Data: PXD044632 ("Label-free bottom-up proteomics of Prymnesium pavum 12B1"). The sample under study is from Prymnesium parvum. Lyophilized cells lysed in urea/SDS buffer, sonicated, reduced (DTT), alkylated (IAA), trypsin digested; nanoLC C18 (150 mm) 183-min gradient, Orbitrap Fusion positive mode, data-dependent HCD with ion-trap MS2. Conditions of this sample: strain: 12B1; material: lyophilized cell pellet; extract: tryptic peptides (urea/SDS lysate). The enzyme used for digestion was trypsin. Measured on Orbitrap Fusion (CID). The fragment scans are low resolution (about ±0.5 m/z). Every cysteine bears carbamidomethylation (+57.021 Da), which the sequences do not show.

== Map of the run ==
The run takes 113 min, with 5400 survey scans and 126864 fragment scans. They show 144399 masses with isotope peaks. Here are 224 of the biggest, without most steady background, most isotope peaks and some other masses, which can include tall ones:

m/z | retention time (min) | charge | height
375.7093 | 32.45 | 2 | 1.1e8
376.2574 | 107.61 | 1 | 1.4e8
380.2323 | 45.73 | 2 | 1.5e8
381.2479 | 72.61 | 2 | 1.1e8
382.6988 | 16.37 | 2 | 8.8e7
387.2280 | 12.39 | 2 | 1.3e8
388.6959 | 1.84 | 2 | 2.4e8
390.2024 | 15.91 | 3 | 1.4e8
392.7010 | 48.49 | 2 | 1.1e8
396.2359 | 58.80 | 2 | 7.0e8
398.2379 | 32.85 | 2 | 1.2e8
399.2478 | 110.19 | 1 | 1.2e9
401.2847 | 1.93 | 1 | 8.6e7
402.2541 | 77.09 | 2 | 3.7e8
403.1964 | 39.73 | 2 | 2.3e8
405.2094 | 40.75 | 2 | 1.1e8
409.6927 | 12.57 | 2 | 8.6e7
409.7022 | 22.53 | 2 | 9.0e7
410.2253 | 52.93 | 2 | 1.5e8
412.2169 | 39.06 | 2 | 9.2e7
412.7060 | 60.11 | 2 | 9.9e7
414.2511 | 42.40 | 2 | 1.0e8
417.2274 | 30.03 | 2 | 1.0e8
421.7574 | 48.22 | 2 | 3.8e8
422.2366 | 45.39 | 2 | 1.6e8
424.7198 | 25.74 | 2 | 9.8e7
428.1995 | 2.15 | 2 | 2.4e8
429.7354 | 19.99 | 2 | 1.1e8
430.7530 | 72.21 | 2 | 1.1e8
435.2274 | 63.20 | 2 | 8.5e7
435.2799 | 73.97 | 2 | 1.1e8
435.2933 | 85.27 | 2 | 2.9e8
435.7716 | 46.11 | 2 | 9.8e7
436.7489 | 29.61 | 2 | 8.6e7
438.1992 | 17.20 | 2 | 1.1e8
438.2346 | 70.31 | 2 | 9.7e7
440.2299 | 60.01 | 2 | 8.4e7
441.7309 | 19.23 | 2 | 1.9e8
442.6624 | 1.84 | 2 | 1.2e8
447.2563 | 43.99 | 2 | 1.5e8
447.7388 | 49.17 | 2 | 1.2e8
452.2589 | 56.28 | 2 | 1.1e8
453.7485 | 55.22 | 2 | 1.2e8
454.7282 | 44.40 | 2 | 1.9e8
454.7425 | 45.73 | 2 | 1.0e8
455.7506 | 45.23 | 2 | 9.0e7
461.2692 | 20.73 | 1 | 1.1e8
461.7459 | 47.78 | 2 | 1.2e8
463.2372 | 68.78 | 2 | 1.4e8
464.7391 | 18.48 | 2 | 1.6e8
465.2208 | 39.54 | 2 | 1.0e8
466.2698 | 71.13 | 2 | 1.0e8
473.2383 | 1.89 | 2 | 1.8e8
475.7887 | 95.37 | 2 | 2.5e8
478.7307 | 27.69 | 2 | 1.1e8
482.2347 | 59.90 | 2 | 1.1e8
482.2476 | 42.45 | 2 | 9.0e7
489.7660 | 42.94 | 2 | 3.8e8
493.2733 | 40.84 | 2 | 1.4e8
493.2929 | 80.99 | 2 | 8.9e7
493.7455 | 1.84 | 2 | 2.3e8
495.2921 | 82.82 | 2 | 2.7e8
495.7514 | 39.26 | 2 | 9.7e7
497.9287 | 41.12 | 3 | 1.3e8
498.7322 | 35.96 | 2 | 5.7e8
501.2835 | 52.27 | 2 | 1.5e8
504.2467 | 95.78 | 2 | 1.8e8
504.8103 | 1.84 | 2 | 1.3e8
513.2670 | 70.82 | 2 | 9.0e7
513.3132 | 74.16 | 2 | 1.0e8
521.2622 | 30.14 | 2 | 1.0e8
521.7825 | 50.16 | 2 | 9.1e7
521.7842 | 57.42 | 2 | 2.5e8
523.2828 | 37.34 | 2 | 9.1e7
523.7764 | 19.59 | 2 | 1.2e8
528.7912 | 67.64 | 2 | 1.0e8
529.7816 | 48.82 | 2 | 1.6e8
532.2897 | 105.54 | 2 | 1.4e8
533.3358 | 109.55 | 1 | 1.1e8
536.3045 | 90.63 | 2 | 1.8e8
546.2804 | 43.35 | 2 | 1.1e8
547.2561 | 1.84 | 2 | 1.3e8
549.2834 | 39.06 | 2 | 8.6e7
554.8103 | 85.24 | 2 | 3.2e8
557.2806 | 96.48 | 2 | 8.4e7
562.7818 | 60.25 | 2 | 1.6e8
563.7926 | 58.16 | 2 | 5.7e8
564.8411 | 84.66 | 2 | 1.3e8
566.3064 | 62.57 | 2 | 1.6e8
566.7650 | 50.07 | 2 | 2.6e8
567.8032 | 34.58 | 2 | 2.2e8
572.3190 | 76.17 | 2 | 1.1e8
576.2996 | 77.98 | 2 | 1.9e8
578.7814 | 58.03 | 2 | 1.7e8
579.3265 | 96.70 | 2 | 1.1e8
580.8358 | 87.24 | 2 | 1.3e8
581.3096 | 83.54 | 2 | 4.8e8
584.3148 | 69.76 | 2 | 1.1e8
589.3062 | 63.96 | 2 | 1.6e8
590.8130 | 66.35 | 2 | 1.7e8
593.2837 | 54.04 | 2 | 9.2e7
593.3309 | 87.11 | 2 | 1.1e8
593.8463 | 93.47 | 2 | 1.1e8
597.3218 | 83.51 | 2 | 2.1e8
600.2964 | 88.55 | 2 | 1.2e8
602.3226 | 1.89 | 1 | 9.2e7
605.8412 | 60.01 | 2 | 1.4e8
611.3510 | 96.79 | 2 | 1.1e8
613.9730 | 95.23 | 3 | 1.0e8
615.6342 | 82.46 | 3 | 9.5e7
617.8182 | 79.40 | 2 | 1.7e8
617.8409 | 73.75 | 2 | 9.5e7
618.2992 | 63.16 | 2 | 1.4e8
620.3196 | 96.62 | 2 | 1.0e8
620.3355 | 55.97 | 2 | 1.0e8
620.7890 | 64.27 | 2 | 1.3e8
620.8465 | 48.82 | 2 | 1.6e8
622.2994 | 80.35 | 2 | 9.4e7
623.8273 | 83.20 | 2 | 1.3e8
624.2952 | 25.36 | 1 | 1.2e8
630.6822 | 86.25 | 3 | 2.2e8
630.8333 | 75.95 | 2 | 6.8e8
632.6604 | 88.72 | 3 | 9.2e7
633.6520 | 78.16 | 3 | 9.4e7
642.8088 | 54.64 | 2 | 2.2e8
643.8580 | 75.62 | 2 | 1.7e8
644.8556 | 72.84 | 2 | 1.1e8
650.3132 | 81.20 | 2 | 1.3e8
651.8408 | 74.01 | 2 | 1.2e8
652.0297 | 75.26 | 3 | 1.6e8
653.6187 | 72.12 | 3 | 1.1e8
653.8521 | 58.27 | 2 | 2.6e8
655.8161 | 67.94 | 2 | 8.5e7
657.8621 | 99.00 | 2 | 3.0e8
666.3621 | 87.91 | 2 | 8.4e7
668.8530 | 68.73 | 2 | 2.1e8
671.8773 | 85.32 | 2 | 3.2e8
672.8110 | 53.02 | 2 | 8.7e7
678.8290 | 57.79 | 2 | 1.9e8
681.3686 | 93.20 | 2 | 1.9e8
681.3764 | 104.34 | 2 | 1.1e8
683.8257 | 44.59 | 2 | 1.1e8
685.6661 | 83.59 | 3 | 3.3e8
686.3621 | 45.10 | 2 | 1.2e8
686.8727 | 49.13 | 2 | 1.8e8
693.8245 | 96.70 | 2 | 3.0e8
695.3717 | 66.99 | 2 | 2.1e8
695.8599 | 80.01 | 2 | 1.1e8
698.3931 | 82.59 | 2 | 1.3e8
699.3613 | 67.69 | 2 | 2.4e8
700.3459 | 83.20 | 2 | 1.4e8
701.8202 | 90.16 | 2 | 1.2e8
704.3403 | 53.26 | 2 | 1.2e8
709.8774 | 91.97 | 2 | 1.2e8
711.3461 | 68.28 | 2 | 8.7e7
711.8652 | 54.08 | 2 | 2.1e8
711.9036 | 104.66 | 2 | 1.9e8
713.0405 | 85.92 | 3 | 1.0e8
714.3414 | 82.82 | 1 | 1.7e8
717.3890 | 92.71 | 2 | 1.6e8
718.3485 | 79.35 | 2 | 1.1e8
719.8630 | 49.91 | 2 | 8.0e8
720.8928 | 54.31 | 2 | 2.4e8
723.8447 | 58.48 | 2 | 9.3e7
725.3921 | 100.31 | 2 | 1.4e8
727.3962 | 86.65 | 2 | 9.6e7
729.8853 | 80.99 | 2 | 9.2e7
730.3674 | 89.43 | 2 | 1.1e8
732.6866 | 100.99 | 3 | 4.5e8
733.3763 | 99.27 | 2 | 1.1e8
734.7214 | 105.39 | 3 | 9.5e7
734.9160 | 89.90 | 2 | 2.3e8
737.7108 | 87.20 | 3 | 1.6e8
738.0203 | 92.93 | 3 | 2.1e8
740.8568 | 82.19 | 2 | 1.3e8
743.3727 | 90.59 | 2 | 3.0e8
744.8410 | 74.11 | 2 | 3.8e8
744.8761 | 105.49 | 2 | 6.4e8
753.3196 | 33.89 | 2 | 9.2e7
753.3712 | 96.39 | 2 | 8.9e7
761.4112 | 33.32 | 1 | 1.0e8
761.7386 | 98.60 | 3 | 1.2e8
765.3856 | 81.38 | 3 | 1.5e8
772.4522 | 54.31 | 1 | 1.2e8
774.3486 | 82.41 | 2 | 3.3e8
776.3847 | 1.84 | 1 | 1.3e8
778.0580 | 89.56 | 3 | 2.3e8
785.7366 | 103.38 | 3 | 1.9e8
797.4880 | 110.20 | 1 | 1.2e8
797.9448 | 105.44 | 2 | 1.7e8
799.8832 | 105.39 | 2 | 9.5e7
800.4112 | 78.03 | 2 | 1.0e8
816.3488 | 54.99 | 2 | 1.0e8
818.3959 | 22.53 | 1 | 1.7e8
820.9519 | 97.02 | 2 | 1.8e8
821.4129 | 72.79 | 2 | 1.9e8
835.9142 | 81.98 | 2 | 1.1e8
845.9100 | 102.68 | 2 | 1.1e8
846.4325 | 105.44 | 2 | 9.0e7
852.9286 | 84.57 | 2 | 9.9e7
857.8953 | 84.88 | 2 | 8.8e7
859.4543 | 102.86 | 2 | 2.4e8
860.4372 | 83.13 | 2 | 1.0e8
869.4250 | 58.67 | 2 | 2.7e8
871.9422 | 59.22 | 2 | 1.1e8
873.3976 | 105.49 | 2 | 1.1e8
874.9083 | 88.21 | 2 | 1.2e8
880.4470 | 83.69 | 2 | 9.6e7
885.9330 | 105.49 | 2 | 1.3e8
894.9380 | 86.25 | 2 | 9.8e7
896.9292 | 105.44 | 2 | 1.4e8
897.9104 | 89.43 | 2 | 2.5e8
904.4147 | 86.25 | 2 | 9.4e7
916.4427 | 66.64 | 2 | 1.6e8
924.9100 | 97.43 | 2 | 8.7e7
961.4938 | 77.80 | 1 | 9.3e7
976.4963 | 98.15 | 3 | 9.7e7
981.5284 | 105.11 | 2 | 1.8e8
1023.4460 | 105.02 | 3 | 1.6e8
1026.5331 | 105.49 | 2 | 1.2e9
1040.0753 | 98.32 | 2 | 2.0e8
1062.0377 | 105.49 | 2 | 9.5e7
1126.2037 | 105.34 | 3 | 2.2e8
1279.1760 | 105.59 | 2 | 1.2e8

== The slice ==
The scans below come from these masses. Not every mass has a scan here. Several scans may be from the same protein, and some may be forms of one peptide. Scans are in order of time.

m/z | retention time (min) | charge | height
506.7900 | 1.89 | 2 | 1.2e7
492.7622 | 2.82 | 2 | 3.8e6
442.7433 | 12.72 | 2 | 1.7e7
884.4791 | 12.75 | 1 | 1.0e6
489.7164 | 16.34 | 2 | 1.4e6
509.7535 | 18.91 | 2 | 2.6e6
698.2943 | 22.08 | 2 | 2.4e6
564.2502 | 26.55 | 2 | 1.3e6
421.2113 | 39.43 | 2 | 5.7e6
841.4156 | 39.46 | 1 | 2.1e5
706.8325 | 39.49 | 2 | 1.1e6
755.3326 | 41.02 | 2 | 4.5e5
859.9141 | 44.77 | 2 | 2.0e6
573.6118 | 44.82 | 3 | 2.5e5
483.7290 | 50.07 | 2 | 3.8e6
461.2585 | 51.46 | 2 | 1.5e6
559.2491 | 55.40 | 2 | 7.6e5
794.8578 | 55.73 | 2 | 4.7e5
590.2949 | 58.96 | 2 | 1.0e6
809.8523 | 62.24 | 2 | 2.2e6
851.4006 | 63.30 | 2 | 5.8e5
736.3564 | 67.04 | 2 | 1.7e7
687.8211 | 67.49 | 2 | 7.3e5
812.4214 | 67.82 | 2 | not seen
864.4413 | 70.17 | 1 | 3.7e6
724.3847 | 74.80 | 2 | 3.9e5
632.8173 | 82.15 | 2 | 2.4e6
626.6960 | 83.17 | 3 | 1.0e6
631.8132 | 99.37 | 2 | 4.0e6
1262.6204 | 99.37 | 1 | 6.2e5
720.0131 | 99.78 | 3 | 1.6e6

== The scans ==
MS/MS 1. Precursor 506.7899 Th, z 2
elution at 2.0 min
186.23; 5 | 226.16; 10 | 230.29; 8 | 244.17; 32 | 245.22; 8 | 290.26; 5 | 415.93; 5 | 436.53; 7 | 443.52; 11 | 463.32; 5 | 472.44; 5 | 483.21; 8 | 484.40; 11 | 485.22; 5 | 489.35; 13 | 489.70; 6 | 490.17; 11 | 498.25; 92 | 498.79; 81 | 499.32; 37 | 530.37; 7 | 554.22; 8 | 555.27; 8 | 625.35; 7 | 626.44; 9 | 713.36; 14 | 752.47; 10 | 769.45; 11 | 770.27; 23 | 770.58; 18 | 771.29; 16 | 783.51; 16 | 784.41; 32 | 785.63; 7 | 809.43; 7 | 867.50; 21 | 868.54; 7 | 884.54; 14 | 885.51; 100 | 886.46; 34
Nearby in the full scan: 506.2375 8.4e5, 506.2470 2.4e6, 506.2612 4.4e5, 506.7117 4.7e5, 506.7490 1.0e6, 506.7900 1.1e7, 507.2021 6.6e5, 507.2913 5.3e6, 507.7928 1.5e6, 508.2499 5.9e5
Identified fragments: 244.17 = y2 | 483.21 = y5 | 554.22 = y6 | 625.35 = y7 | 783.51 = y9 | 884.54 = y10 | 530.37 = b6 | 769.45 = b9 | 226.16 = y2-H2O | 867.50 = y10-NH3 | 752.47 = b9-NH3 | 230.29 = b2 or b5^2 | 498.25 = prec-H2O^2 | 868.54 = y10-NH3 M+1
Plausible peptides:
1. KTASAAPAAPK, probability 0.99
Protein: Uncharacterized protein (AB1Y20_013992, A0AB34IHB8)

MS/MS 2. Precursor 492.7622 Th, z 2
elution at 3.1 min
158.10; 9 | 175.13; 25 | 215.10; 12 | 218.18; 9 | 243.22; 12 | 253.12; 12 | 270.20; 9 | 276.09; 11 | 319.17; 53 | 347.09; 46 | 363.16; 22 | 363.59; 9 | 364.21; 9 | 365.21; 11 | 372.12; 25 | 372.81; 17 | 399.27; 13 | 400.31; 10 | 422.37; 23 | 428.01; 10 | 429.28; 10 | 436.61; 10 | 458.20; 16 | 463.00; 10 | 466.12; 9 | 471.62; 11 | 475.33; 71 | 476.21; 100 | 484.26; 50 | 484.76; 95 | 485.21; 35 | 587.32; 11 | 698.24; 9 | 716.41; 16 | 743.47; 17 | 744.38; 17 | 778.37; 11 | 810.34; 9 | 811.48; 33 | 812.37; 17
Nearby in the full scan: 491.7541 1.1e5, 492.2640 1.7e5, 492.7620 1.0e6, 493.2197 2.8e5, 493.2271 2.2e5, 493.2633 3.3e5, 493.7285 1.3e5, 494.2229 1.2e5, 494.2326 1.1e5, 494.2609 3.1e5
Identified fragments: 175.13 = y1 | 458.20 = y4 | 270.20 = b2 | 399.27 = b3 | 810.34 = b7 | 158.10 = y1-NH3 | 253.12 = b2-NH3 | 484.26 = prec-H2O^2
Plausible peptides:
1. IREQGPER, probability 0.90
Protein: Uncharacterized protein (AB1Y20_013992, A0AB34IHB8)

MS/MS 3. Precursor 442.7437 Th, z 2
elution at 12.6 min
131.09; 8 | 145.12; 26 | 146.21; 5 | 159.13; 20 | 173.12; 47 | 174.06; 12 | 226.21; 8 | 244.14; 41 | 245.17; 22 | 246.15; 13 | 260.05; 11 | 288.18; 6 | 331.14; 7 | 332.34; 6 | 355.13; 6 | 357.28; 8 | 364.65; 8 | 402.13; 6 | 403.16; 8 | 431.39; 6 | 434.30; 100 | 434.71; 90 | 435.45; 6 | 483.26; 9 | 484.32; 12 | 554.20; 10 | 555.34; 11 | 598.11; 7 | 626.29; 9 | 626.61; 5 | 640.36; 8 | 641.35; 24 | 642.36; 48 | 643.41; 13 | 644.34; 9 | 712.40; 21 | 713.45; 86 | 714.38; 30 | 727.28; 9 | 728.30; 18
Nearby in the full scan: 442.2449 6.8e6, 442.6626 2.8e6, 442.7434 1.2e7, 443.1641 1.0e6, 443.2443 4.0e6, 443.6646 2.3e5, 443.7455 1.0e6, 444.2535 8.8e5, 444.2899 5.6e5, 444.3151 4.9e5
Against scan 1, this peptide measures about 128.09 Da lighter. The peaks in common include scan 1's y2, y5 and y6. Moved by the same mass: that scan's b6 to 402.13 (b5 here), b9 to 641.35 (b8 here).
Identified fragments: 244.14 = y2 | 483.26 = y5 | 554.20 = y6 | 712.40 = y8 | 173.12 = b2 | 260.05 = b3 | 331.14 = b4 | 402.13 = b5 | 641.35 = b8 | 226.21 = y2-H2O | 145.12 = a2 | 434.71 = prec-NH3^2
Plausible peptides:
1. TASAAPAAPK, probability 0.99
Protein: Uncharacterized protein (AB1Y20_013992, A0AB34IHB8)

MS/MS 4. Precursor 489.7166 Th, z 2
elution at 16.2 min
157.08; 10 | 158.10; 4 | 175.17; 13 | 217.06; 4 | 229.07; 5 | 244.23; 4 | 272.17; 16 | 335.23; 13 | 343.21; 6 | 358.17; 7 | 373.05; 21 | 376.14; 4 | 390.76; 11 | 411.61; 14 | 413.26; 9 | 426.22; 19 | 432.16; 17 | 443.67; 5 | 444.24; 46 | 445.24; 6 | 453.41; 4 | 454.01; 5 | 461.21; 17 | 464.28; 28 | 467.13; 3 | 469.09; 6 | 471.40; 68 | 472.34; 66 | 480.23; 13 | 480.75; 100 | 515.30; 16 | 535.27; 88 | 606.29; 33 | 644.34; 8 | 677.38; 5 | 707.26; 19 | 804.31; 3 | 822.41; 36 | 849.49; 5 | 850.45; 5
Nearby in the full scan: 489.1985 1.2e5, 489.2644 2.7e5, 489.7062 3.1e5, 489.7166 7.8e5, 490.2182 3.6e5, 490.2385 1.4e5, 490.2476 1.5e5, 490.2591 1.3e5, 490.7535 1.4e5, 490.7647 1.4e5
Identified fragments: 175.17 = y1 | 335.23 = y2 | 464.28 = y3 | 535.27 = y4 | 606.29 = y5 | 707.26 = y6 | 822.41 = y7 | 411.61 = y7^2 | 461.21 = y8^2 | 157.08 = b2 | 272.17 = b3 | 444.24 = b5 | 515.30 = b6 | 644.34 = b7 | 426.22 = b5-H2O | 244.23 = a3 | 480.75 = prec-H2O^2 | 445.24 = b5 M+1
Plausible peptides:
1. GVDTAAECR, probability 0.99
Protein: Thioredoxin domain-containing protein (AB1Y20_015112, A0AB34JXH3)

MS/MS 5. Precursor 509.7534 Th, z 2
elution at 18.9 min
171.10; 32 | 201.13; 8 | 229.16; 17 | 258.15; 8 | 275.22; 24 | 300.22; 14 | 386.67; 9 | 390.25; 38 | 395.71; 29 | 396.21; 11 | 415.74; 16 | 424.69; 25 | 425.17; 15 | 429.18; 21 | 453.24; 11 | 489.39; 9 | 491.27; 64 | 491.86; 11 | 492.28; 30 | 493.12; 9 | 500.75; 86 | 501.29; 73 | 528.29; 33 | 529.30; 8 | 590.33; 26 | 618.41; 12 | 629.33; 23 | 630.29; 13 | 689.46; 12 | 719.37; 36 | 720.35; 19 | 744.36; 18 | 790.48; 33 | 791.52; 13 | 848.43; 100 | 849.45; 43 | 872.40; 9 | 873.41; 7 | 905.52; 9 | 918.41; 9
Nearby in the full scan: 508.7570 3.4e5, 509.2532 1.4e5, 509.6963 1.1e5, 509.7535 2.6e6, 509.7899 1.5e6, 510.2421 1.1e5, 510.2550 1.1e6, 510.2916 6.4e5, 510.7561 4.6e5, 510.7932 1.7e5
Identified fragments: 275.22 = y2 | 390.25 = y3 | 491.27 = y4 | 590.33 = y5 | 719.37 = y6 | 848.43 = y7 | 424.69 = y7^2 | 171.10 = b2 | 300.22 = b3 | 429.18 = b4 | 528.29 = b5 | 629.33 = b6 | 744.36 = b7 | 872.40 = b8 | 258.15 = y2-NH3 | 500.75 = prec-H2O^2 | 529.30 = b5 M+1 | 720.35 = y6 M+1 | 849.45 = y7 M+1
Plausible peptides:
1. AVEEVTDQK, probability 0.99
Protein: Thioredoxin domain-containing protein (AB1Y20_015112, A0AB34JXH3)

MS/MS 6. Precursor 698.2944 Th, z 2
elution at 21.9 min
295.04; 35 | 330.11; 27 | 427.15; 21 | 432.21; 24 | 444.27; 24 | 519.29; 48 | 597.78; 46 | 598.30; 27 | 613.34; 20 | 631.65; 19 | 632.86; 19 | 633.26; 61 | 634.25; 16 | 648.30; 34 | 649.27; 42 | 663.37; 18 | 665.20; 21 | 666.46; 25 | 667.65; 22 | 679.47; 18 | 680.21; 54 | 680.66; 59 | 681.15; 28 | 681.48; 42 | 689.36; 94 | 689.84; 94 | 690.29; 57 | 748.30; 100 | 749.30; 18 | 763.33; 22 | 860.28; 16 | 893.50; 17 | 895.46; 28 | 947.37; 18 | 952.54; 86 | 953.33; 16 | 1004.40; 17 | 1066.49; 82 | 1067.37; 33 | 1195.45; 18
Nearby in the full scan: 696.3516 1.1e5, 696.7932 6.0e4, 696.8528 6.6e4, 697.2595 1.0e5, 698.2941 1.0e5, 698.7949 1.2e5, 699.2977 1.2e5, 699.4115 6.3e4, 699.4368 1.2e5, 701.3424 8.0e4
Identified fragments: 432.21 = y4 | 519.29 = y5 | 633.26 = y6 | 748.30 = y7 | 895.46 = y8 | 952.54 = y9 | 1066.49 = y10 | 597.78 = y11^2 | 330.11 = b3 | 444.27 = b4 | 648.30 = b6 | 763.33 = b7 | 427.15 = b4-NH3 | 860.28 = b8-NH3 | 947.37 = b9-NH3 | 1004.40 = b10-NH3 | 689.36 = prec-H2O^2 | 634.25 = y6 M+1 | 749.30 = y7 M+1 | 1067.37 = y10 M+1
Plausible peptides:
1. NSQNGFDNSGEAR, probability 0.99
Protein: Glycoside hydrolase family 5 domain-containing protein (AB1Y20_007968, A0AB34IT18)

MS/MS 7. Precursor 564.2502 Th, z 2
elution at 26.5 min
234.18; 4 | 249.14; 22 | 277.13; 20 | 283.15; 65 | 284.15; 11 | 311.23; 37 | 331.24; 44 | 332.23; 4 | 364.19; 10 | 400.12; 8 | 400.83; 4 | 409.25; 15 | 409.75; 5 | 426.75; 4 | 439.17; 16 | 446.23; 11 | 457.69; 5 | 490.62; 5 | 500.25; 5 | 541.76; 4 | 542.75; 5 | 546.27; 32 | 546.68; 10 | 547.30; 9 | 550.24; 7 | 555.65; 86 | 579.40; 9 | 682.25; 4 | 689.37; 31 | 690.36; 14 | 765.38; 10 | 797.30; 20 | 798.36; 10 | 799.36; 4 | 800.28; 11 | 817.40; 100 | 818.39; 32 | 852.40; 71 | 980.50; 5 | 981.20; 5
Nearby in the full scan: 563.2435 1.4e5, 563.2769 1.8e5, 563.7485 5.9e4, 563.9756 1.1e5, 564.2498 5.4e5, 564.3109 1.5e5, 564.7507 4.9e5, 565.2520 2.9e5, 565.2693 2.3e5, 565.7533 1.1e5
Identified fragments: 234.18 = y2 | 331.24 = y3 | 446.23 = y4 | 689.37 = y6 | 817.40 = y7 | 409.25 = y7^2 | 980.50 = y8 | 311.23 = b2 | 439.17 = b3 | 682.25 = b5 | 797.30 = b6 | 800.28 = y7-NH3 | 550.24 = b4-H2O | 283.15 = a2 | 555.65 = prec-H2O^2 | 690.36 = y6 M+1 | 798.36 = b6 M+1 | 818.39 = y7 M+1
Plausible peptides:
1. FYQENDPSK, probability 0.99
Protein: Thioredoxin domain-containing protein (AB1Y20_015112, A0AB34JXH3)

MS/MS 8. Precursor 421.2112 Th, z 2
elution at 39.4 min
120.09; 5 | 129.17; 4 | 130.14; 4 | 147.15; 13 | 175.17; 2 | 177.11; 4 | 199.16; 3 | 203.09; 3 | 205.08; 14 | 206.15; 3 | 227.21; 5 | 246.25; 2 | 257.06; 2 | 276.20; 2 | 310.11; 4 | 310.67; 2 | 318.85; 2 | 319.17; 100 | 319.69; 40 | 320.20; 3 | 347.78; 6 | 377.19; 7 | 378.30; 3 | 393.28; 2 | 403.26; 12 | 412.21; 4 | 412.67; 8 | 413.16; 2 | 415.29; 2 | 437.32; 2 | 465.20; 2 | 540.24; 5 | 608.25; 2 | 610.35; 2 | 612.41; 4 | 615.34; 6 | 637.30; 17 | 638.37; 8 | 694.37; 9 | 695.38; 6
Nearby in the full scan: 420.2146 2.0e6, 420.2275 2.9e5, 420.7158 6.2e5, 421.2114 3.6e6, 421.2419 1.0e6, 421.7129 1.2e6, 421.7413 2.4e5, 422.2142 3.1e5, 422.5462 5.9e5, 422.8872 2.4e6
Identified fragments: 175.17 = y1 | 276.20 = y2 | 377.19 = y3 | 540.24 = y4 | 637.30 = y5 | 319.17 = y5^2 | 694.37 = y6 | 347.78 = y6^2 | 205.08 = b2 | 465.20 = b4 | 177.11 = a2 | 412.21 = prec-H2O^2 | 638.37 = y5 M+1
Plausible peptides:
1. FGPYTTR, probability 0.99
Protein: Amine oxidase (AB1Y20_009129, A0AB34JZH2)

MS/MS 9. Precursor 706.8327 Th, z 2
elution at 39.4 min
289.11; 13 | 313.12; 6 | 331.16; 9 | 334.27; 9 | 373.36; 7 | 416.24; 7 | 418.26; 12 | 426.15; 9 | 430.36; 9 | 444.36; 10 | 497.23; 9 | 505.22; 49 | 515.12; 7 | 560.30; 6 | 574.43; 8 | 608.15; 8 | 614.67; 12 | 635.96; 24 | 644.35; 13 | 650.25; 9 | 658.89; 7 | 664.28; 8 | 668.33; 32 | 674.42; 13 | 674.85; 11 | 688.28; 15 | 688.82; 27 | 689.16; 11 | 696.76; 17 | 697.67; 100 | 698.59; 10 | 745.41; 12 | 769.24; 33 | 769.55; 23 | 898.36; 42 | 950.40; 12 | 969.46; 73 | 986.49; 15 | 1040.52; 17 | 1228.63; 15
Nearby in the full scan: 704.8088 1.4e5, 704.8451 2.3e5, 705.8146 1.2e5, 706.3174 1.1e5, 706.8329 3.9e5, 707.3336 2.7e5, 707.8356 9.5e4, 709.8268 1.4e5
Identified fragments: 289.11 = y3 | 418.26 = y4 | 505.22 = y5 | 668.33 = y6 | 769.24 = y7 | 898.36 = y8 | 969.46 = y9 | 1040.52 = y10 | 1228.63 = y12 | 373.36 = b4 | 444.36 = b5 | 515.12 = b6 | 644.35 = b7 | 745.41 = b8 | 426.15 = b5-H2O | 497.23 = b6-H2O | 416.24 = a5 | 650.25 = y13^2 or y6-H2O | 697.67 = prec-H2O^2
Plausible peptides:
1. LASTAAETYSEGGR, probability 0.99
Protein: Protein TEX261 (AB1Y20_021494, A0AB34JLP9)

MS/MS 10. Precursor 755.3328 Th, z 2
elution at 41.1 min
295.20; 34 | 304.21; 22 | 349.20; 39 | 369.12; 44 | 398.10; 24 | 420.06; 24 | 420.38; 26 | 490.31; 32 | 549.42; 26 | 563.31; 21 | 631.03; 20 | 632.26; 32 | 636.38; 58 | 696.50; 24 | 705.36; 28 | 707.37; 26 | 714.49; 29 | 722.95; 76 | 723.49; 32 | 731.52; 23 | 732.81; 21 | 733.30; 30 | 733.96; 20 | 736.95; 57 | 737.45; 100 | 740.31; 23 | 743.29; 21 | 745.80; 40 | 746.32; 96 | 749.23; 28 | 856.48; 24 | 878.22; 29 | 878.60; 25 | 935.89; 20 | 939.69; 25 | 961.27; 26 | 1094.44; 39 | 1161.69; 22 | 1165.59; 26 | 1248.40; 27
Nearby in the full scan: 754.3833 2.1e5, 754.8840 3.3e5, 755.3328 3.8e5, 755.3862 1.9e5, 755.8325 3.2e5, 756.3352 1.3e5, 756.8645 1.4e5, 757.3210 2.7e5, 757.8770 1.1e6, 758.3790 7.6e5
Identified fragments: 349.20 = y3 | 420.38 = y4 | 549.42 = y5 | 636.38 = y6 | 749.23 = y7 | 878.22 = y8 | 1094.44 = y10 | 1165.59 = y11 | 632.26 = b6 | 961.27 = b9 | 1161.69 = b11 | 1248.40 = b12 | 398.10 = b4-H2O | 743.29 = b7-H2O | 856.48 = b8-H2O | 746.32 = prec-H2O^2
Plausible peptides:
1. SEQASEELSEASSR, probability 0.99
Protein: PDZ domain-containing protein (AB1Y20_018015, A0AB34JNM7)

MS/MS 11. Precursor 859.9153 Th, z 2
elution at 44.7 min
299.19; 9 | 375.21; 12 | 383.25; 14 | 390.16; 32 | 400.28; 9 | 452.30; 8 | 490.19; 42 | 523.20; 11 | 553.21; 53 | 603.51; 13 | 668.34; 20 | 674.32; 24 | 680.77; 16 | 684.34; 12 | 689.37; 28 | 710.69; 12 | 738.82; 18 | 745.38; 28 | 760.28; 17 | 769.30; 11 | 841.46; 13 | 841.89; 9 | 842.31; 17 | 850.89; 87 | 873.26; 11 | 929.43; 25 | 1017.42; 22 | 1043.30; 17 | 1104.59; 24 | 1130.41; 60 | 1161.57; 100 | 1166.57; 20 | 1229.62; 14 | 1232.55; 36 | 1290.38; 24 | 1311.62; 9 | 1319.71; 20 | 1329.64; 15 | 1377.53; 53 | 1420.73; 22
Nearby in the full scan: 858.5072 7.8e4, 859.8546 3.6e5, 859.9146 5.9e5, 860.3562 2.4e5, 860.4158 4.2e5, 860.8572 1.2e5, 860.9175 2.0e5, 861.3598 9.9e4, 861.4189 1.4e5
Identified fragments: 375.21 = y3 | 490.19 = y4 | 603.51 = y5 | 674.32 = y6 | 745.38 = y7 | 1017.42 = y10 | 1104.59 = y11 | 553.21 = y11^2 | 1161.57 = y12 | 1232.55 = y13 | 1319.71 = y14 | 1420.73 = y15 | 760.28 = y16^2 | 299.19 = b3 | 400.28 = b4 | 1229.62 = b14 | 383.25 = b4-NH3 | 684.34 = b8-H2O | 850.89 = prec-H2O^2
Plausible peptides:
1. QAVTSAGSGSQAALDAER, probability 0.99
Protein: Thioredoxin domain-containing protein (AB1Y20_015112, A0AB34JXH3)

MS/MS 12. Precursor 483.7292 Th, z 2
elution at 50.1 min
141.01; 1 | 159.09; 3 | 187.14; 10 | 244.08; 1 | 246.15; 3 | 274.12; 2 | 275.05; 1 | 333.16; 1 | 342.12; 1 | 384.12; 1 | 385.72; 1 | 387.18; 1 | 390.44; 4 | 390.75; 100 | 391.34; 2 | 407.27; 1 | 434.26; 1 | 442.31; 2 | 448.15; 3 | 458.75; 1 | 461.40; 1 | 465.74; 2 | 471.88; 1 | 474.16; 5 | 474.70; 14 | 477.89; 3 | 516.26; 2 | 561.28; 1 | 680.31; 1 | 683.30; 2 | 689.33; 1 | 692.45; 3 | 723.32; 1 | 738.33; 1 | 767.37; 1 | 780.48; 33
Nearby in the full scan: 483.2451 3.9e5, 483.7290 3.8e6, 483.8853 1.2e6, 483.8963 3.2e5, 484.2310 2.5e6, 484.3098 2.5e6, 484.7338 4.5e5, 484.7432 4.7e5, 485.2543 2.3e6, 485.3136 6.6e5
Identified fragments: 683.30 = y5 | 780.48 = y6 | 390.75 = y6^2 | 187.14 = b2 | 159.09 = a2 | 474.70 = prec-H2O^2
Plausible peptides:
1. GEPEFYPK, probability 0.95
Protein: Amine oxidase (AB1Y20_009129, A0AB34JZH2)

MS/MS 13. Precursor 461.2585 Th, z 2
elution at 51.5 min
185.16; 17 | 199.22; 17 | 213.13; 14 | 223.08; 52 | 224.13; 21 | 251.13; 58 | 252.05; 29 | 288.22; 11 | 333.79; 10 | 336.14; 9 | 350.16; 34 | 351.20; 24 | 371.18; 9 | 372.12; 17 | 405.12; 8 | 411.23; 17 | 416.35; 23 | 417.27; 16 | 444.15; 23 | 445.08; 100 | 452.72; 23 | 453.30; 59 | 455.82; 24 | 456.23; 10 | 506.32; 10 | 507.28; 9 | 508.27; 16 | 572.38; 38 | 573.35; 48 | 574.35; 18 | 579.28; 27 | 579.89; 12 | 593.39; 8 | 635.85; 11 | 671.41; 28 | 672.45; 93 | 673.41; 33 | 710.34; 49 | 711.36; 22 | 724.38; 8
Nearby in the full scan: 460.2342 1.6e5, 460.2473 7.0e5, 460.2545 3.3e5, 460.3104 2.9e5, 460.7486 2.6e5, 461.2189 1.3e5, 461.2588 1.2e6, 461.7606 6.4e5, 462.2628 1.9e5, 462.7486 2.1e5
Identified fragments: 288.22 = y2 | 416.35 = y3 | 572.38 = y5 | 671.41 = y6 | 251.13 = b2 | 350.16 = b3 | 506.32 = b5 | 223.08 = a2
Plausible peptides:
1. SYVGVQIR, probability 0.98
Protein: Thioredoxin domain-containing protein (AB1Y20_015112, A0AB34JXH3)

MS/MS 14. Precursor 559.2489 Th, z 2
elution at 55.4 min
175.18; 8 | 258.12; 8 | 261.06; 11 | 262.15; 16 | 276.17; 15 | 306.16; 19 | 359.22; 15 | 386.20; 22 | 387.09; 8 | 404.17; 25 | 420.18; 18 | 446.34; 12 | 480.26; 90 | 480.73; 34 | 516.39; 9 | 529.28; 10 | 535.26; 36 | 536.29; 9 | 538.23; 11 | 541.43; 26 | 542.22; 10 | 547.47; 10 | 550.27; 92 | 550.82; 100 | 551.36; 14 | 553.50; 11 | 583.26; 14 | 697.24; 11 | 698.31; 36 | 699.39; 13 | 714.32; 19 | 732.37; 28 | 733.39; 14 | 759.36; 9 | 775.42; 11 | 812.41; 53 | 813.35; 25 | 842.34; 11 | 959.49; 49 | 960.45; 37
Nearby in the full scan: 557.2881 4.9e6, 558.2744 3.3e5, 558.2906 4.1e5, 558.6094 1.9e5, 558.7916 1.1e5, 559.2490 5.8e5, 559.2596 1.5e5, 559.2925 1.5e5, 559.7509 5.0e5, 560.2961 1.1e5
Identified fragments: 276.17 = y2 | 404.17 = y3 | 535.26 = y4 | 698.31 = y5 | 812.41 = y6 | 959.49 = y7 | 480.26 = y7^2 | 306.16 = b3 | 420.18 = b4 | 583.26 = b5 | 714.32 = b6 | 842.34 = b7 | 258.12 = y2-H2O | 386.20 = y3-H2O | 697.24 = b6-NH3 | 550.27 = prec-H2O^2 | 387.09 = y3-H2O M+1 | 536.29 = y4 M+1 | 699.39 = y5 M+1 | 813.35 = y6 M+1 | 960.45 = y7 M+1
Plausible peptides:
1. SAFNYMQEK, probability 0.99
Protein: Protein TEX261 (AB1Y20_021494, A0AB34JLP9)

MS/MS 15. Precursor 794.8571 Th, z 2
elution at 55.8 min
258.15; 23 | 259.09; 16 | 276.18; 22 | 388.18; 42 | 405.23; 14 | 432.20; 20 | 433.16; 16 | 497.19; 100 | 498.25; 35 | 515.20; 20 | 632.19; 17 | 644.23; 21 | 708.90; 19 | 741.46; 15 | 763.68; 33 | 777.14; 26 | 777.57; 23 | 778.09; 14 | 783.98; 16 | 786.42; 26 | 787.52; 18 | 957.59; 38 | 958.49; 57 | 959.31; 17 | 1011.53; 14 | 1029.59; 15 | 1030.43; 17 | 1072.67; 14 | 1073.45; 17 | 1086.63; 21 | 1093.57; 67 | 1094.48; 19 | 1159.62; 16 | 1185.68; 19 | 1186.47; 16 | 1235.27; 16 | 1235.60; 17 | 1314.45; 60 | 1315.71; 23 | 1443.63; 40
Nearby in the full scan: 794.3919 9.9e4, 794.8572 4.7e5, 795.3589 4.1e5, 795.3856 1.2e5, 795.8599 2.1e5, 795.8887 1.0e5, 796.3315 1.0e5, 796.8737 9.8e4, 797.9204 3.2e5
Identified fragments: 276.18 = y2 | 405.23 = y3 | 957.59 = y8 | 515.20 = y9^2 | 644.23 = y11^2 | 432.20 = b3 | 632.19 = b5 | 258.15 = y2-H2O | 388.18 = y3-NH3 | 1011.53 = y9-NH3
Plausible peptides:
1. [+42.0106]-MEEEAPAREVEEK, probability 0.99
Protein: RRM domain-containing protein (AB1Y20_000687, A0AB34K9T2)

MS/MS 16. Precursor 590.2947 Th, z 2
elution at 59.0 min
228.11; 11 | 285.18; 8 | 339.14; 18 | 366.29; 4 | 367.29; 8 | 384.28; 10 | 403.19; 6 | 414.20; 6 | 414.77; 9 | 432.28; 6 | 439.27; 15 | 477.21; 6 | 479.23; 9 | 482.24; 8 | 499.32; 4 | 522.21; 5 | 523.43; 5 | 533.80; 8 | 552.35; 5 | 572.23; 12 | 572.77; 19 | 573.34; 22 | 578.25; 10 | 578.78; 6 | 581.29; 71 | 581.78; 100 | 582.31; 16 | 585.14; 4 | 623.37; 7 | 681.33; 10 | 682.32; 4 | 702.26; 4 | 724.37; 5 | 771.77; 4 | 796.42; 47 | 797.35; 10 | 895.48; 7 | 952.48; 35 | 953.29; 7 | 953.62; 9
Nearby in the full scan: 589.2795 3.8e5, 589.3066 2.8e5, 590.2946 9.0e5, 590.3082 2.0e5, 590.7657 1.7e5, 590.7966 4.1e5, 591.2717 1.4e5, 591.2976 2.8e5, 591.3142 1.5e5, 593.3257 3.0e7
Identified fragments: 439.27 = y3 | 552.35 = y4 | 681.33 = y5 | 796.42 = y6 | 895.48 = y7 | 952.48 = y8 | 533.80 = y9^2 | 228.11 = b2 | 285.18 = b3 | 384.28 = b4 | 499.32 = b5 | 366.29 = b4-H2O | 367.29 = b4-NH3 | 482.24 = b5-NH3 | 724.37 = b7-NH3 | 581.78 = prec-H2O^2 | 682.32 = y5 M+1 | 797.35 = y6 M+1 | 953.29 = y8 M+1
Plausible peptides:
1. LNGVDEIYEK, probability 0.99
Protein: Thioredoxin domain-containing protein (AB1Y20_015112, A0AB34JXH3)

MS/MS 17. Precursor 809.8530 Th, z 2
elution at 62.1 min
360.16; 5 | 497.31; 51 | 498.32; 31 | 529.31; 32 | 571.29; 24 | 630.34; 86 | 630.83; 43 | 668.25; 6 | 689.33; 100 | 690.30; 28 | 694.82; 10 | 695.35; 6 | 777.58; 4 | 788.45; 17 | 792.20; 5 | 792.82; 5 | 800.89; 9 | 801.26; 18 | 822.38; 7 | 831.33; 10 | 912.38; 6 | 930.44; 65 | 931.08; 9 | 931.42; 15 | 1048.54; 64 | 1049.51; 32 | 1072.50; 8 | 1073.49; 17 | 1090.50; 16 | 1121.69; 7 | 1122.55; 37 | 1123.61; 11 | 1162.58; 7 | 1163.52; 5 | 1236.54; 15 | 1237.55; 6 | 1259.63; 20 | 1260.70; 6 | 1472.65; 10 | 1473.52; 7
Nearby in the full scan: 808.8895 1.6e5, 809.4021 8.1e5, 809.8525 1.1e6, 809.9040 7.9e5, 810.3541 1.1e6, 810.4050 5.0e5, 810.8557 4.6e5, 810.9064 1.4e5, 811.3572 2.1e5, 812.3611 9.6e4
Identified fragments: 529.31 = y5 | 689.33 = y6 | 788.45 = y7 | 1048.54 = y9 | 1162.58 = y10 | 1259.63 = y11 | 630.34 = y11^2 | 694.82 = y12^2 | 360.16 = b3 | 571.29 = b5 | 668.25 = b6 | 831.33 = b7 | 930.44 = b8 | 1090.50 = b9 | 1472.65 = b13 | 912.38 = b8-H2O | 1072.50 = b9-H2O | 1073.49 = b9-NH3 | 800.89 = prec-H2O^2 | 690.30 = y6 M+1 | 1049.51 = y9 M+1 | 1163.52 = y10 M+1 | 1260.70 = y11 M+1 | 1473.52 = b13 M+1
Plausible peptides:
1. DDEPNPYVCPEGVK, probability 0.99
Protein: Glycoside hydrolase family 5 domain-containing protein (AB1Y20_007968, A0AB34IT18)

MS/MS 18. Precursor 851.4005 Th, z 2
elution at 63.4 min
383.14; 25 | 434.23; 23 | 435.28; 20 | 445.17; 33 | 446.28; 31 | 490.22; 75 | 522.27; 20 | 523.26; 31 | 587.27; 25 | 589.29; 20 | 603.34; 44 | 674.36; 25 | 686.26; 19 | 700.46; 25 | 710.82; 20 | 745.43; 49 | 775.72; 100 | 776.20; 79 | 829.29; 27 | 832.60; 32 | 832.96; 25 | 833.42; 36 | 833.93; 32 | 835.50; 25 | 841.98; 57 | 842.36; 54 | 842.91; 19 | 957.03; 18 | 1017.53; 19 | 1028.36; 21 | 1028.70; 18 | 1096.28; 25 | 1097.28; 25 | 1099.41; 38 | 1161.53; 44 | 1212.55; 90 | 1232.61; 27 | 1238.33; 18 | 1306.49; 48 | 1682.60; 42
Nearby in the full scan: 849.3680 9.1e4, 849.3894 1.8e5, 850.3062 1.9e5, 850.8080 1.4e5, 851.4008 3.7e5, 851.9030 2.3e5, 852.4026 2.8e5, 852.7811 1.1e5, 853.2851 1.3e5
Against scan 11, this peptide measures about 17.03 Da lighter. Recurring here: scan 11's y4, y5, y6, y7, y10, y12 and y13. Shifted by that mass: scan 11's b4 to 383.14, b14 to 1212.55.
Identified fragments: 490.22 = y4 | 603.34 = y5 | 674.36 = y6 | 745.43 = y7 | 1017.53 = y10 | 1161.53 = y12 | 1232.61 = y13 | 710.82 = y15^2 | 383.14 = b4 | 829.29 = b10 | 1028.36 = b12 | 1099.41 = b13 | 1212.55 = b14 | 523.26 = b6-H2O | 841.98 = prec-H2O^2
Plausible peptides:
1. [-17.0265]-QAVTSAGSGSQAALDAER, probability 0.99
Protein: Thioredoxin domain-containing protein (AB1Y20_015112, A0AB34JXH3)

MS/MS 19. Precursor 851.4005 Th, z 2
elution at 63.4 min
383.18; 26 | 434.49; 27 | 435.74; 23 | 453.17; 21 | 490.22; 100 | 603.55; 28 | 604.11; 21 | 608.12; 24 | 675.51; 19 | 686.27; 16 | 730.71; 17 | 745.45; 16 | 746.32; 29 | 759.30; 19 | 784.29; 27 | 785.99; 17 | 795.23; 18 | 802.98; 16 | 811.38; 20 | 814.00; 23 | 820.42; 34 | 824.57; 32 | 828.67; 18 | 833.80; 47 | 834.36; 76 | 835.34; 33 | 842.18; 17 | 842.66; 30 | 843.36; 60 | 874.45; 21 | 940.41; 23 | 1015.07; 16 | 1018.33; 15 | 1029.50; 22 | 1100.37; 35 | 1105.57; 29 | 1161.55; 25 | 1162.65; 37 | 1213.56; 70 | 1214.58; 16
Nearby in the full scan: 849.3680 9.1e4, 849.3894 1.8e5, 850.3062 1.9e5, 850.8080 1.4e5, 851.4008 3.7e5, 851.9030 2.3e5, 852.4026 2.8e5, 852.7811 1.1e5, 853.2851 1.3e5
The same precursor as scan 18 and at about the same time. Recurring here: that scan's b4, y4, y5, y7 and y12.
Identified fragments: 490.22 = y4 | 603.55 = y5 | 745.45 = y7 | 1161.55 = y12 | 383.18 = b4 | 453.17 = b5-NH3 | 811.38 = b10-H2O | 940.41 = b11-NH3 | 842.66 = prec-H2O^2 | 843.36 = prec-NH3^2
Plausible peptides:
1. [-17.0265]-QAVTSAGSGSQAALDAER, probability 0.90
Protein: Thioredoxin domain-containing protein (AB1Y20_015112, A0AB34JXH3)

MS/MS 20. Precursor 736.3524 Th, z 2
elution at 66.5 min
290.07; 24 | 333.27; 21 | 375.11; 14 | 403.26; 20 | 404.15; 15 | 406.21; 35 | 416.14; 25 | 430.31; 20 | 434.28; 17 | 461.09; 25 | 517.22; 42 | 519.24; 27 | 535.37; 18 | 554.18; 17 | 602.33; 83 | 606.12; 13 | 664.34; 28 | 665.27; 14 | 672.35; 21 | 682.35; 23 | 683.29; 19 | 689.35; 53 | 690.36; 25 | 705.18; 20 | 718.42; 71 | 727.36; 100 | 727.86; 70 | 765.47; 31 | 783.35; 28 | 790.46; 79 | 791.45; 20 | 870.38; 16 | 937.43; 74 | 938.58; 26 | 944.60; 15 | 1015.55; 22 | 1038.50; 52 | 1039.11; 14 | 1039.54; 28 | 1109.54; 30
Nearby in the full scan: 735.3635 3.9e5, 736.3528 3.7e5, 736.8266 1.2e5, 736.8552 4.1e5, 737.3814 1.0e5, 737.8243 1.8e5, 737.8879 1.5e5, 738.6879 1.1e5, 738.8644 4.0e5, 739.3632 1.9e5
Identified fragments: 602.33 = y6 | 689.35 = y7 | 790.46 = y8 | 937.43 = y9 | 1038.50 = y10 | 1109.54 = y11 | 434.28 = b5 | 535.37 = b6 | 682.35 = b7 | 783.35 = b8 | 870.38 = b9 | 672.35 = y7-NH3 | 416.14 = b5-H2O | 517.22 = b6-H2O | 664.34 = b7-H2O | 406.21 = a5 | 727.36 = prec-H2O^2 | 665.27 = b7-H2O M+1 | 690.36 = y7 M+1 | 791.45 = y8 M+1 | 938.58 = y9 M+1
Plausible peptides:
1. GFGTATFTSPSEAAK, probability 0.99
Protein: RRM domain-containing protein (AB1Y20_018680, A0AB34JNY2)

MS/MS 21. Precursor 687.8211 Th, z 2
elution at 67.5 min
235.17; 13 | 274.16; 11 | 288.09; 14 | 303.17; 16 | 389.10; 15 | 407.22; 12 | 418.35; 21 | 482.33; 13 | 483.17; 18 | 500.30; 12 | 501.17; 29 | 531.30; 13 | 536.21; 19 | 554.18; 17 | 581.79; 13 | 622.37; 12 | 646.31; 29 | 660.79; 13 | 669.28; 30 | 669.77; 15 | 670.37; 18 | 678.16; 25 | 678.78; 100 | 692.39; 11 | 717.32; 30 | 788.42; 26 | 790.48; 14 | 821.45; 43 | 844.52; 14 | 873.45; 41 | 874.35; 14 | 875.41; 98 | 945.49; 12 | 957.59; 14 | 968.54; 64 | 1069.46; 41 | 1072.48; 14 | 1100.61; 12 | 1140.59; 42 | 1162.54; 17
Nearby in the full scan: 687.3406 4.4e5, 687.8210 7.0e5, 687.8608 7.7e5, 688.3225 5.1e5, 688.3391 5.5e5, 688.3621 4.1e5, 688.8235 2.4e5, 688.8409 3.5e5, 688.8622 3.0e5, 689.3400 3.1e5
Identified fragments: 692.39 = y6 | 821.45 = y7 | 968.54 = y8 | 1069.46 = y9 | 1140.59 = y10 | 235.17 = b2 | 407.22 = b4 | 554.18 = b5 | 288.09 = b3-H2O | 536.21 = b5-H2O | 678.78 = prec-H2O^2
Plausible peptides:
1. FSATFEEDTVTK, probability 0.90
Protein: Thioredoxin domain-containing protein (AB1Y20_015112, A0AB34JXH3)

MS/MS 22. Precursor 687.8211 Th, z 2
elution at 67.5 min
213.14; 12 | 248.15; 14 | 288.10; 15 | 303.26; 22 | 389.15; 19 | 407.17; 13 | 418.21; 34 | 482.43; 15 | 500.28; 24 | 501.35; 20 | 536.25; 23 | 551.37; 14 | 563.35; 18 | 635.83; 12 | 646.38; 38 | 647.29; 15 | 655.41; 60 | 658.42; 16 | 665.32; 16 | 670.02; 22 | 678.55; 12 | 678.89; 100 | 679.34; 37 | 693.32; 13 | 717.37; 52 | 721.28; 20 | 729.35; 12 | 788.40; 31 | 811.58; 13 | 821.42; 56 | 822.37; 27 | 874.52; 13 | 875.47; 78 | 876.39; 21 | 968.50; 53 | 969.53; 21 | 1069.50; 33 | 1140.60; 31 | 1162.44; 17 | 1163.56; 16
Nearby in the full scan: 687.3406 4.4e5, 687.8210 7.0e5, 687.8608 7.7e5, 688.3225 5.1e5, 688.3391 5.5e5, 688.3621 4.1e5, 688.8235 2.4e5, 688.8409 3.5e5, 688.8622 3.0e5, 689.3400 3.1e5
The same precursor as scan 21 and at about the same time. The peaks in common include scan 21's b4, y7, y8, y9 and y10.
Identified fragments: 248.15 = y2 | 563.35 = y5 | 821.42 = y7 | 968.50 = y8 | 1069.50 = y9 | 1140.60 = y10 | 407.17 = b4 | 288.10 = b3-H2O | 389.15 = b4-H2O | 536.25 = b5-H2O | 665.32 = b6-H2O | 678.89 = prec-H2O^2 | 822.37 = y7 M+1 | 969.53 = y8 M+1
Plausible peptides:
1. FSATFEEDTVTK, probability 0.99
Protein: Thioredoxin domain-containing protein (AB1Y20_015112, A0AB34JXH3)

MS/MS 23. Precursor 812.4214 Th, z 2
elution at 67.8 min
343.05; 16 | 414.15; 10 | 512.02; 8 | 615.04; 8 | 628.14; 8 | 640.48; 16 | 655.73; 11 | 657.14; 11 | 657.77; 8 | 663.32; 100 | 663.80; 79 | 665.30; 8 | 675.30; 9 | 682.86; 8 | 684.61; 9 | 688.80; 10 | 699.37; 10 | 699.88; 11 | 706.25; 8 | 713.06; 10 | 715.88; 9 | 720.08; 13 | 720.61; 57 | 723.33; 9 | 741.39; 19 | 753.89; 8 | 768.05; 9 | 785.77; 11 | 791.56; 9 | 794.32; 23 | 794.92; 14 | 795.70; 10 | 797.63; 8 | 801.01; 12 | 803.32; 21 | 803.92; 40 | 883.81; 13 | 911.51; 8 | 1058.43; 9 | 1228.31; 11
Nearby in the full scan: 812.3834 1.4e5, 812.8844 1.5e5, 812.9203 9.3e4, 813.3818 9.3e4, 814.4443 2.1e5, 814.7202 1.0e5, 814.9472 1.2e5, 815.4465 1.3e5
Identified fragments: 640.48 = y6 | 723.33 = b7-H2O or y7-H2O | 741.39 = y7 or b7 | 883.81 = y9 or b9 | 803.92 = prec-H2O^2
Plausible peptides:
1. EQDIAAIAATGATHVR, probability 0.90
Protein: Glycoside hydrolase family 5 domain-containing protein (AB1Y20_007968, A0AB34IT18)

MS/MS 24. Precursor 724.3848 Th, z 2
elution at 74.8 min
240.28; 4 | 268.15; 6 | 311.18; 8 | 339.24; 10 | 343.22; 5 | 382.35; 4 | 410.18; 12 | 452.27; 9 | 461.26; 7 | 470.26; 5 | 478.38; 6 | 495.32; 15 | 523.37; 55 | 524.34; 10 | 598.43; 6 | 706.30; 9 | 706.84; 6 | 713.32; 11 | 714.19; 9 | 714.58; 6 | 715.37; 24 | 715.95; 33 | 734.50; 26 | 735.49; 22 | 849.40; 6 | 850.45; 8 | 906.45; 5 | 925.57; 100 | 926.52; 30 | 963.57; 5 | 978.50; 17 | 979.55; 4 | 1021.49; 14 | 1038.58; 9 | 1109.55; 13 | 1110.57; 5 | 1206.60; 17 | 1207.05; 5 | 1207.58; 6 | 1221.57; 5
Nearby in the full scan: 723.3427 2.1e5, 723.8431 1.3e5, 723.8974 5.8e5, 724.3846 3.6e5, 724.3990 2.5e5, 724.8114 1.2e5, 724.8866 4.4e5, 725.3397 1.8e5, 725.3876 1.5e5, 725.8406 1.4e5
Identified fragments: 925.57 = y7 | 1038.58 = y8 | 1109.55 = y9 | 240.28 = b3 | 339.24 = b4 | 410.18 = b5 | 523.37 = b6 | 1021.49 = y8-NH3 | 311.18 = a4 | 382.35 = a5 | 495.32 = a6 | 715.37 = prec-H2O^2 | 524.34 = b6 M+1 | 926.52 = y7 M+1 | 1110.57 = y9 M+1
Plausible peptides:
1. APAVAIPAYYQQR, probability 0.80
Protein: RRM domain-containing protein (AB1Y20_018680, A0AB34JNY2), if the peptide is right

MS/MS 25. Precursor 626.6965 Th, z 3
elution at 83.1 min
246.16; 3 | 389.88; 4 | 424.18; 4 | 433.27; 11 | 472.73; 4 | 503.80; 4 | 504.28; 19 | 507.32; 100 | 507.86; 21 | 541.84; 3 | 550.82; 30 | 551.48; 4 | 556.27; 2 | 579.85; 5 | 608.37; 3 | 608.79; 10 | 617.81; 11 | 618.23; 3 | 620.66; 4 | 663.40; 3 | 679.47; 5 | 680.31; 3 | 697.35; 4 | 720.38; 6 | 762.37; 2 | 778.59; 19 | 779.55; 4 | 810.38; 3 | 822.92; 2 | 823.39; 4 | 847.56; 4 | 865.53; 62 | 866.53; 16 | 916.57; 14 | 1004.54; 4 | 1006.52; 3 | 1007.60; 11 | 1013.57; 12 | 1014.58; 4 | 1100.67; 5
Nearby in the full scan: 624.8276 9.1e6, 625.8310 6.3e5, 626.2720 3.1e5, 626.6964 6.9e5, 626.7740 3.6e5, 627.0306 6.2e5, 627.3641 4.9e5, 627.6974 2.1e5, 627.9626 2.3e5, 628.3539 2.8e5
Identified fragments: 663.40 = y6 | 720.38 = y7 | 916.57 = y9 | 1013.57 = y10 | 507.32 = y10^2 | 1100.67 = y11 | 550.82 = y11^2 | 679.47 = b7 | 778.59 = b8 | 389.88 = b8^2 | 865.53 = b9 | 433.27 = b9^2 | 579.85 = b12^2 | 608.79 = b13^2 | 822.92 = b17^2 | 541.84 = y11-H2O^2 | 847.56 = b9-H2O | 680.31 = b7 M+1 | 779.55 = b8 M+1 | 1014.58 = y10 M+1
Plausible peptides:
1. AGLKPVLVSPPVGGQLMSK, probability 0.90
Protein: Thioredoxin domain-containing protein (AB1Y20_015112, A0AB34JXH3)

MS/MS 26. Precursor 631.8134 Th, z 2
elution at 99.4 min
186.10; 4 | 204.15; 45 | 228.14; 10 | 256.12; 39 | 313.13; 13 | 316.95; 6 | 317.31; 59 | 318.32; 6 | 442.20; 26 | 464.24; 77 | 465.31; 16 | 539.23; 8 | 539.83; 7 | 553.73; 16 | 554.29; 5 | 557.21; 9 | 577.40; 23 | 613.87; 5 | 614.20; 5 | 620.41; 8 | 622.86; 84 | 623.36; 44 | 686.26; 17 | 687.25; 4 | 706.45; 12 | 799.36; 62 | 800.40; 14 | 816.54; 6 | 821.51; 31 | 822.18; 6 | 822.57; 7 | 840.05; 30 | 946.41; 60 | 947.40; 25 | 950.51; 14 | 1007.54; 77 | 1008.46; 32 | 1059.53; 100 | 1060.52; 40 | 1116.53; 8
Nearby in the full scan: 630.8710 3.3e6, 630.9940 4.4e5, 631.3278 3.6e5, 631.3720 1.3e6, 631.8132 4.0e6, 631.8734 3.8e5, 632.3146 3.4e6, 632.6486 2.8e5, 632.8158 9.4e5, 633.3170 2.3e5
Identified fragments: 204.15 = y2 | 317.31 = y3 | 464.24 = y4 | 577.40 = y5 | 706.45 = y6 | 821.51 = y7 | 950.51 = y8 | 1007.54 = y9 | 553.73 = y10^2 | 256.12 = b2 | 313.13 = b3 | 442.20 = b4 | 557.21 = b5 | 686.26 = b6 | 799.36 = b7 | 946.41 = b8 | 1059.53 = b9 | 1116.53 = b10 | 186.10 = y2-H2O | 539.23 = b5-H2O | 228.14 = a2 | 622.86 = prec-H2O^2 | 465.31 = y4 M+1 | 687.25 = b6 M+1 | 800.40 = b7 M+1 | 947.40 = b8 M+1 | 1008.46 = y9 M+1 | 1060.52 = b9 M+1
Plausible peptides:
1. [+27.9949]-QVGEDELFLGK, probability 0.90
Protein: Uncharacterized protein (AB1Y20_013992, A0AB34IHB8)

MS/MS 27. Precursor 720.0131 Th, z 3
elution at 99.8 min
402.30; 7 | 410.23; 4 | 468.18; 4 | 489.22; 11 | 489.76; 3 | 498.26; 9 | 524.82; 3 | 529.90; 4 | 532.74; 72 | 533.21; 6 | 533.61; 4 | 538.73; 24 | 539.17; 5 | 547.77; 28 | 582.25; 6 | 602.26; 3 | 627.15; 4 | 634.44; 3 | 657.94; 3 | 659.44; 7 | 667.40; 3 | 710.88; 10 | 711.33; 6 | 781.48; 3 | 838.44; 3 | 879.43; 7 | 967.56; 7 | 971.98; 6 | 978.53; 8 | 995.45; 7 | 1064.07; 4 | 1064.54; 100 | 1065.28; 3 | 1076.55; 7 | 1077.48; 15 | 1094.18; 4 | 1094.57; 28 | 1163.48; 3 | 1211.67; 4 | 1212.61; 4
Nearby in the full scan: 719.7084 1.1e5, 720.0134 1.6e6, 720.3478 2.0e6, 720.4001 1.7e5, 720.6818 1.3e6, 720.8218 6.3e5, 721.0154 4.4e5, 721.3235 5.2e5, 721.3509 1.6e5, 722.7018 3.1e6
Identified fragments: 634.44 = y4 | 838.44 = y6 | 967.56 = y7 | 1064.54 = y8 | 532.74 = y8^2 | 582.25 = y9^2 | 971.98 = y17^2 | 995.45 = b10 | 498.26 = b10^2 | 1094.57 = b11 | 547.77 = b11^2 | 410.23 = b4-H2O | 879.43 = b9-NH3 | 978.53 = b10-NH3 | 489.22 = b10-H2O^2 | 1076.55 = b11-H2O | 1077.48 = b11-NH3 | 538.73 = b11-H2O^2
Plausible peptides:
1. QSPDKAPGDVVPEGFWW[+15.9949]AR, probability 0.20
2. QSPDKAPGDVVPEGFW[+15.9949]WAR, probability 0.20
Protein: Uncharacterized protein (AB1Y20_013992, A0AB34IHB8), if the peptide is right

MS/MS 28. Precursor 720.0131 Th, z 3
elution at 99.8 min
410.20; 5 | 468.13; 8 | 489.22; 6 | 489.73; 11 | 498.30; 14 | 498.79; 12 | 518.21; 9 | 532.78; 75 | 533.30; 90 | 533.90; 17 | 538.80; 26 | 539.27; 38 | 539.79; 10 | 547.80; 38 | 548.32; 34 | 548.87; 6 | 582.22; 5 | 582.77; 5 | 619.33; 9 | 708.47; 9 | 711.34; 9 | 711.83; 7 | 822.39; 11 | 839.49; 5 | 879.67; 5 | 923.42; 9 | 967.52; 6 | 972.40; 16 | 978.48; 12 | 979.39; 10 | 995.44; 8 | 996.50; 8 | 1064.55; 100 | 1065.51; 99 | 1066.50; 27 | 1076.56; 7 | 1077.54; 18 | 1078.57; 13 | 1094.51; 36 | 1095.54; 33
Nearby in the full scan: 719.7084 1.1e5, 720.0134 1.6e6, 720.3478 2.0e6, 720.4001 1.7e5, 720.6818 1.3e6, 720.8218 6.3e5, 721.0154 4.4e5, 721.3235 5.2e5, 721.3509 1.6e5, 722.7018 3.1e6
Identified fragments: 822.39 = y6 | 1064.55 = y8 | 532.78 = y8^2 | 582.22 = y9^2 | 923.42 = y16^2 | 972.40 = y17^2 | 995.44 = b10 | 498.30 = b10^2 | 1094.51 = b11 | 547.80 = b11^2 | 410.20 = b4-H2O | 489.22 = b10-H2O^2 | 1076.56 = b11-H2O | 538.80 = b11-H2O^2
Plausible peptides:
1. QSPDKAPGDVVP[+15.9949]EGFWWAR, probability 0.15
2. QSPDKAPGDVVPEGFWW[+15.9949]AR, probability 0.10
3. QSPDKAPGDVVPEGFW[+15.9949]WAR, probability 0.10
Protein: Uncharacterized protein (AB1Y20_013992, A0AB34IHB8), if the peptide is right

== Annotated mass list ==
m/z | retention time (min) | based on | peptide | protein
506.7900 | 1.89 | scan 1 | KTASAAPAAPK | Uncharacterized protein (A0AB34IHB8)
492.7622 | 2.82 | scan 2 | IREQGPER | Uncharacterized protein (A0AB34IHB8)
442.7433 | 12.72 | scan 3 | TASAAPAAPK | Uncharacterized protein (A0AB34IHB8)
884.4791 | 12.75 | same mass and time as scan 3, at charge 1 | TASAAPAAPK | Uncharacterized protein (A0AB34IHB8)
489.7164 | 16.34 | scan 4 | GVDTAAECR | Thioredoxin domain-containing protein (A0AB34JXH3)
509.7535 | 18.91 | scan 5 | AVEEVTDQK | Thioredoxin domain-containing protein (A0AB34JXH3)
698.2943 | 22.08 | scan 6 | NSQNGFDNSGEAR | Glycoside hydrolase family 5 domain-containing protein (A0AB34IT18)
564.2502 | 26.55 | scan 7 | FYQENDPSK | Thioredoxin domain-containing protein (A0AB34JXH3)
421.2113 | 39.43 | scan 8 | FGPYTTR | Amine oxidase (A0AB34JZH2)
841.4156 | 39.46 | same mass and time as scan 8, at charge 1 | FGPYTTR | Amine oxidase (A0AB34JZH2)
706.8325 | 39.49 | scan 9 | LASTAAETYSEGGR | Protein TEX261 (A0AB34JLP9)
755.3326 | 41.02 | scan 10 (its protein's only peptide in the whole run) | SEQASEELSEASSR | PDZ domain-containing protein (A0AB34JNM7) (rests on one peptide)
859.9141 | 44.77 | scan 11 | QAVTSAGSGSQAALDAER | Thioredoxin domain-containing protein (A0AB34JXH3)
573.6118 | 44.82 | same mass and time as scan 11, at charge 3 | QAVTSAGSGSQAALDAER | Thioredoxin domain-containing protein (A0AB34JXH3)
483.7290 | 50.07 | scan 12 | GEPEFYPK | Amine oxidase (A0AB34JZH2)
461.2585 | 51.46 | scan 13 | SYVGVQIR | Thioredoxin domain-containing protein (A0AB34JXH3)
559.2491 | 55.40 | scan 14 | SAFNYMQEK | Protein TEX261 (A0AB34JLP9)
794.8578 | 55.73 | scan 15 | [+42.0106]-MEEEAPAREVEEK | RRM domain-containing protein (A0AB34K9T2)
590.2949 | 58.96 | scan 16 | LNGVDEIYEK | Thioredoxin domain-containing protein (A0AB34JXH3)
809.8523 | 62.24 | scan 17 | DDEPNPYVCPEGVK | Glycoside hydrolase family 5 domain-containing protein (A0AB34IT18)
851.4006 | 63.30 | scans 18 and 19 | [-17.0265]-QAVTSAGSGSQAALDAER | Thioredoxin domain-containing protein (A0AB34JXH3)
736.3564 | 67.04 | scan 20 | GFGTATFTSPSEAAK | RRM domain-containing protein (A0AB34JNY2)
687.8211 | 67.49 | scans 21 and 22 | FSATFEEDTVTK | Thioredoxin domain-containing protein (A0AB34JXH3)
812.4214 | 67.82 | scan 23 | EQDIAAIAATGATHVR | Glycoside hydrolase family 5 domain-containing protein (A0AB34IT18)
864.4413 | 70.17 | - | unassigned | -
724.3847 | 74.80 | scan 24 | APAVAIPAYYQQR (uncertain) | RRM domain-containing protein (A0AB34JNY2), if the peptide is right
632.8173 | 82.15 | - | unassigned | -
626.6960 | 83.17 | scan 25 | AGLKPVLVSPPVGGQLMSK | Thioredoxin domain-containing protein (A0AB34JXH3)
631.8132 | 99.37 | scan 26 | [+27.9949]-QVGEDELFLGK | Uncharacterized protein (A0AB34IHB8)
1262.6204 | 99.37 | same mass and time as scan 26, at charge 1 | [+27.9949]-QVGEDELFLGK | Uncharacterized protein (A0AB34IHB8)
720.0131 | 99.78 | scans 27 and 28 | QSPDKAPGDVVPEGFWW[+15.9949]AR (only a guess) | Uncharacterized protein (A0AB34IHB8), if the peptide is right

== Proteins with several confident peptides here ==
- Scans 1, 2, 3 and 26: 4 peptides of Uncharacterized protein (AB1Y20_013992, A0AB34IHB8). These scans cover residues 41-51, 98-105 and 218-228 of its 267 residues. Scans 27 and 28 may belong here too.
- Scans 4, 5, 7, 11, 13, 16, 18, 19, 21, 22 and 25: 8 peptides of Thioredoxin domain-containing protein (AB1Y20_015112, A0AB34JXH3). These scans cover residues 43-51, 103-110, 161-179, 288-306, 335-346, 549-566 and 608-616 of its 632 residues.
- Scans 6, 17 and 23: 3 peptides of Glycoside hydrolase family 5 domain-containing protein (AB1Y20_007968, A0AB34IT18). These scans cover residues 45-58, 134-149 and 197-209 of its 683 residues.
- Scans 8 and 12: 2 peptides of Amine oxidase (AB1Y20_009129, A0AB34JZH2). These scans cover residues 131-137 and 179-186 of its 556 residues.
- Scans 9 and 14: 2 peptides of Protein TEX261 (AB1Y20_021494, A0AB34JLP9). These scans cover residues 156-169 and 178-186 of its 198 residues.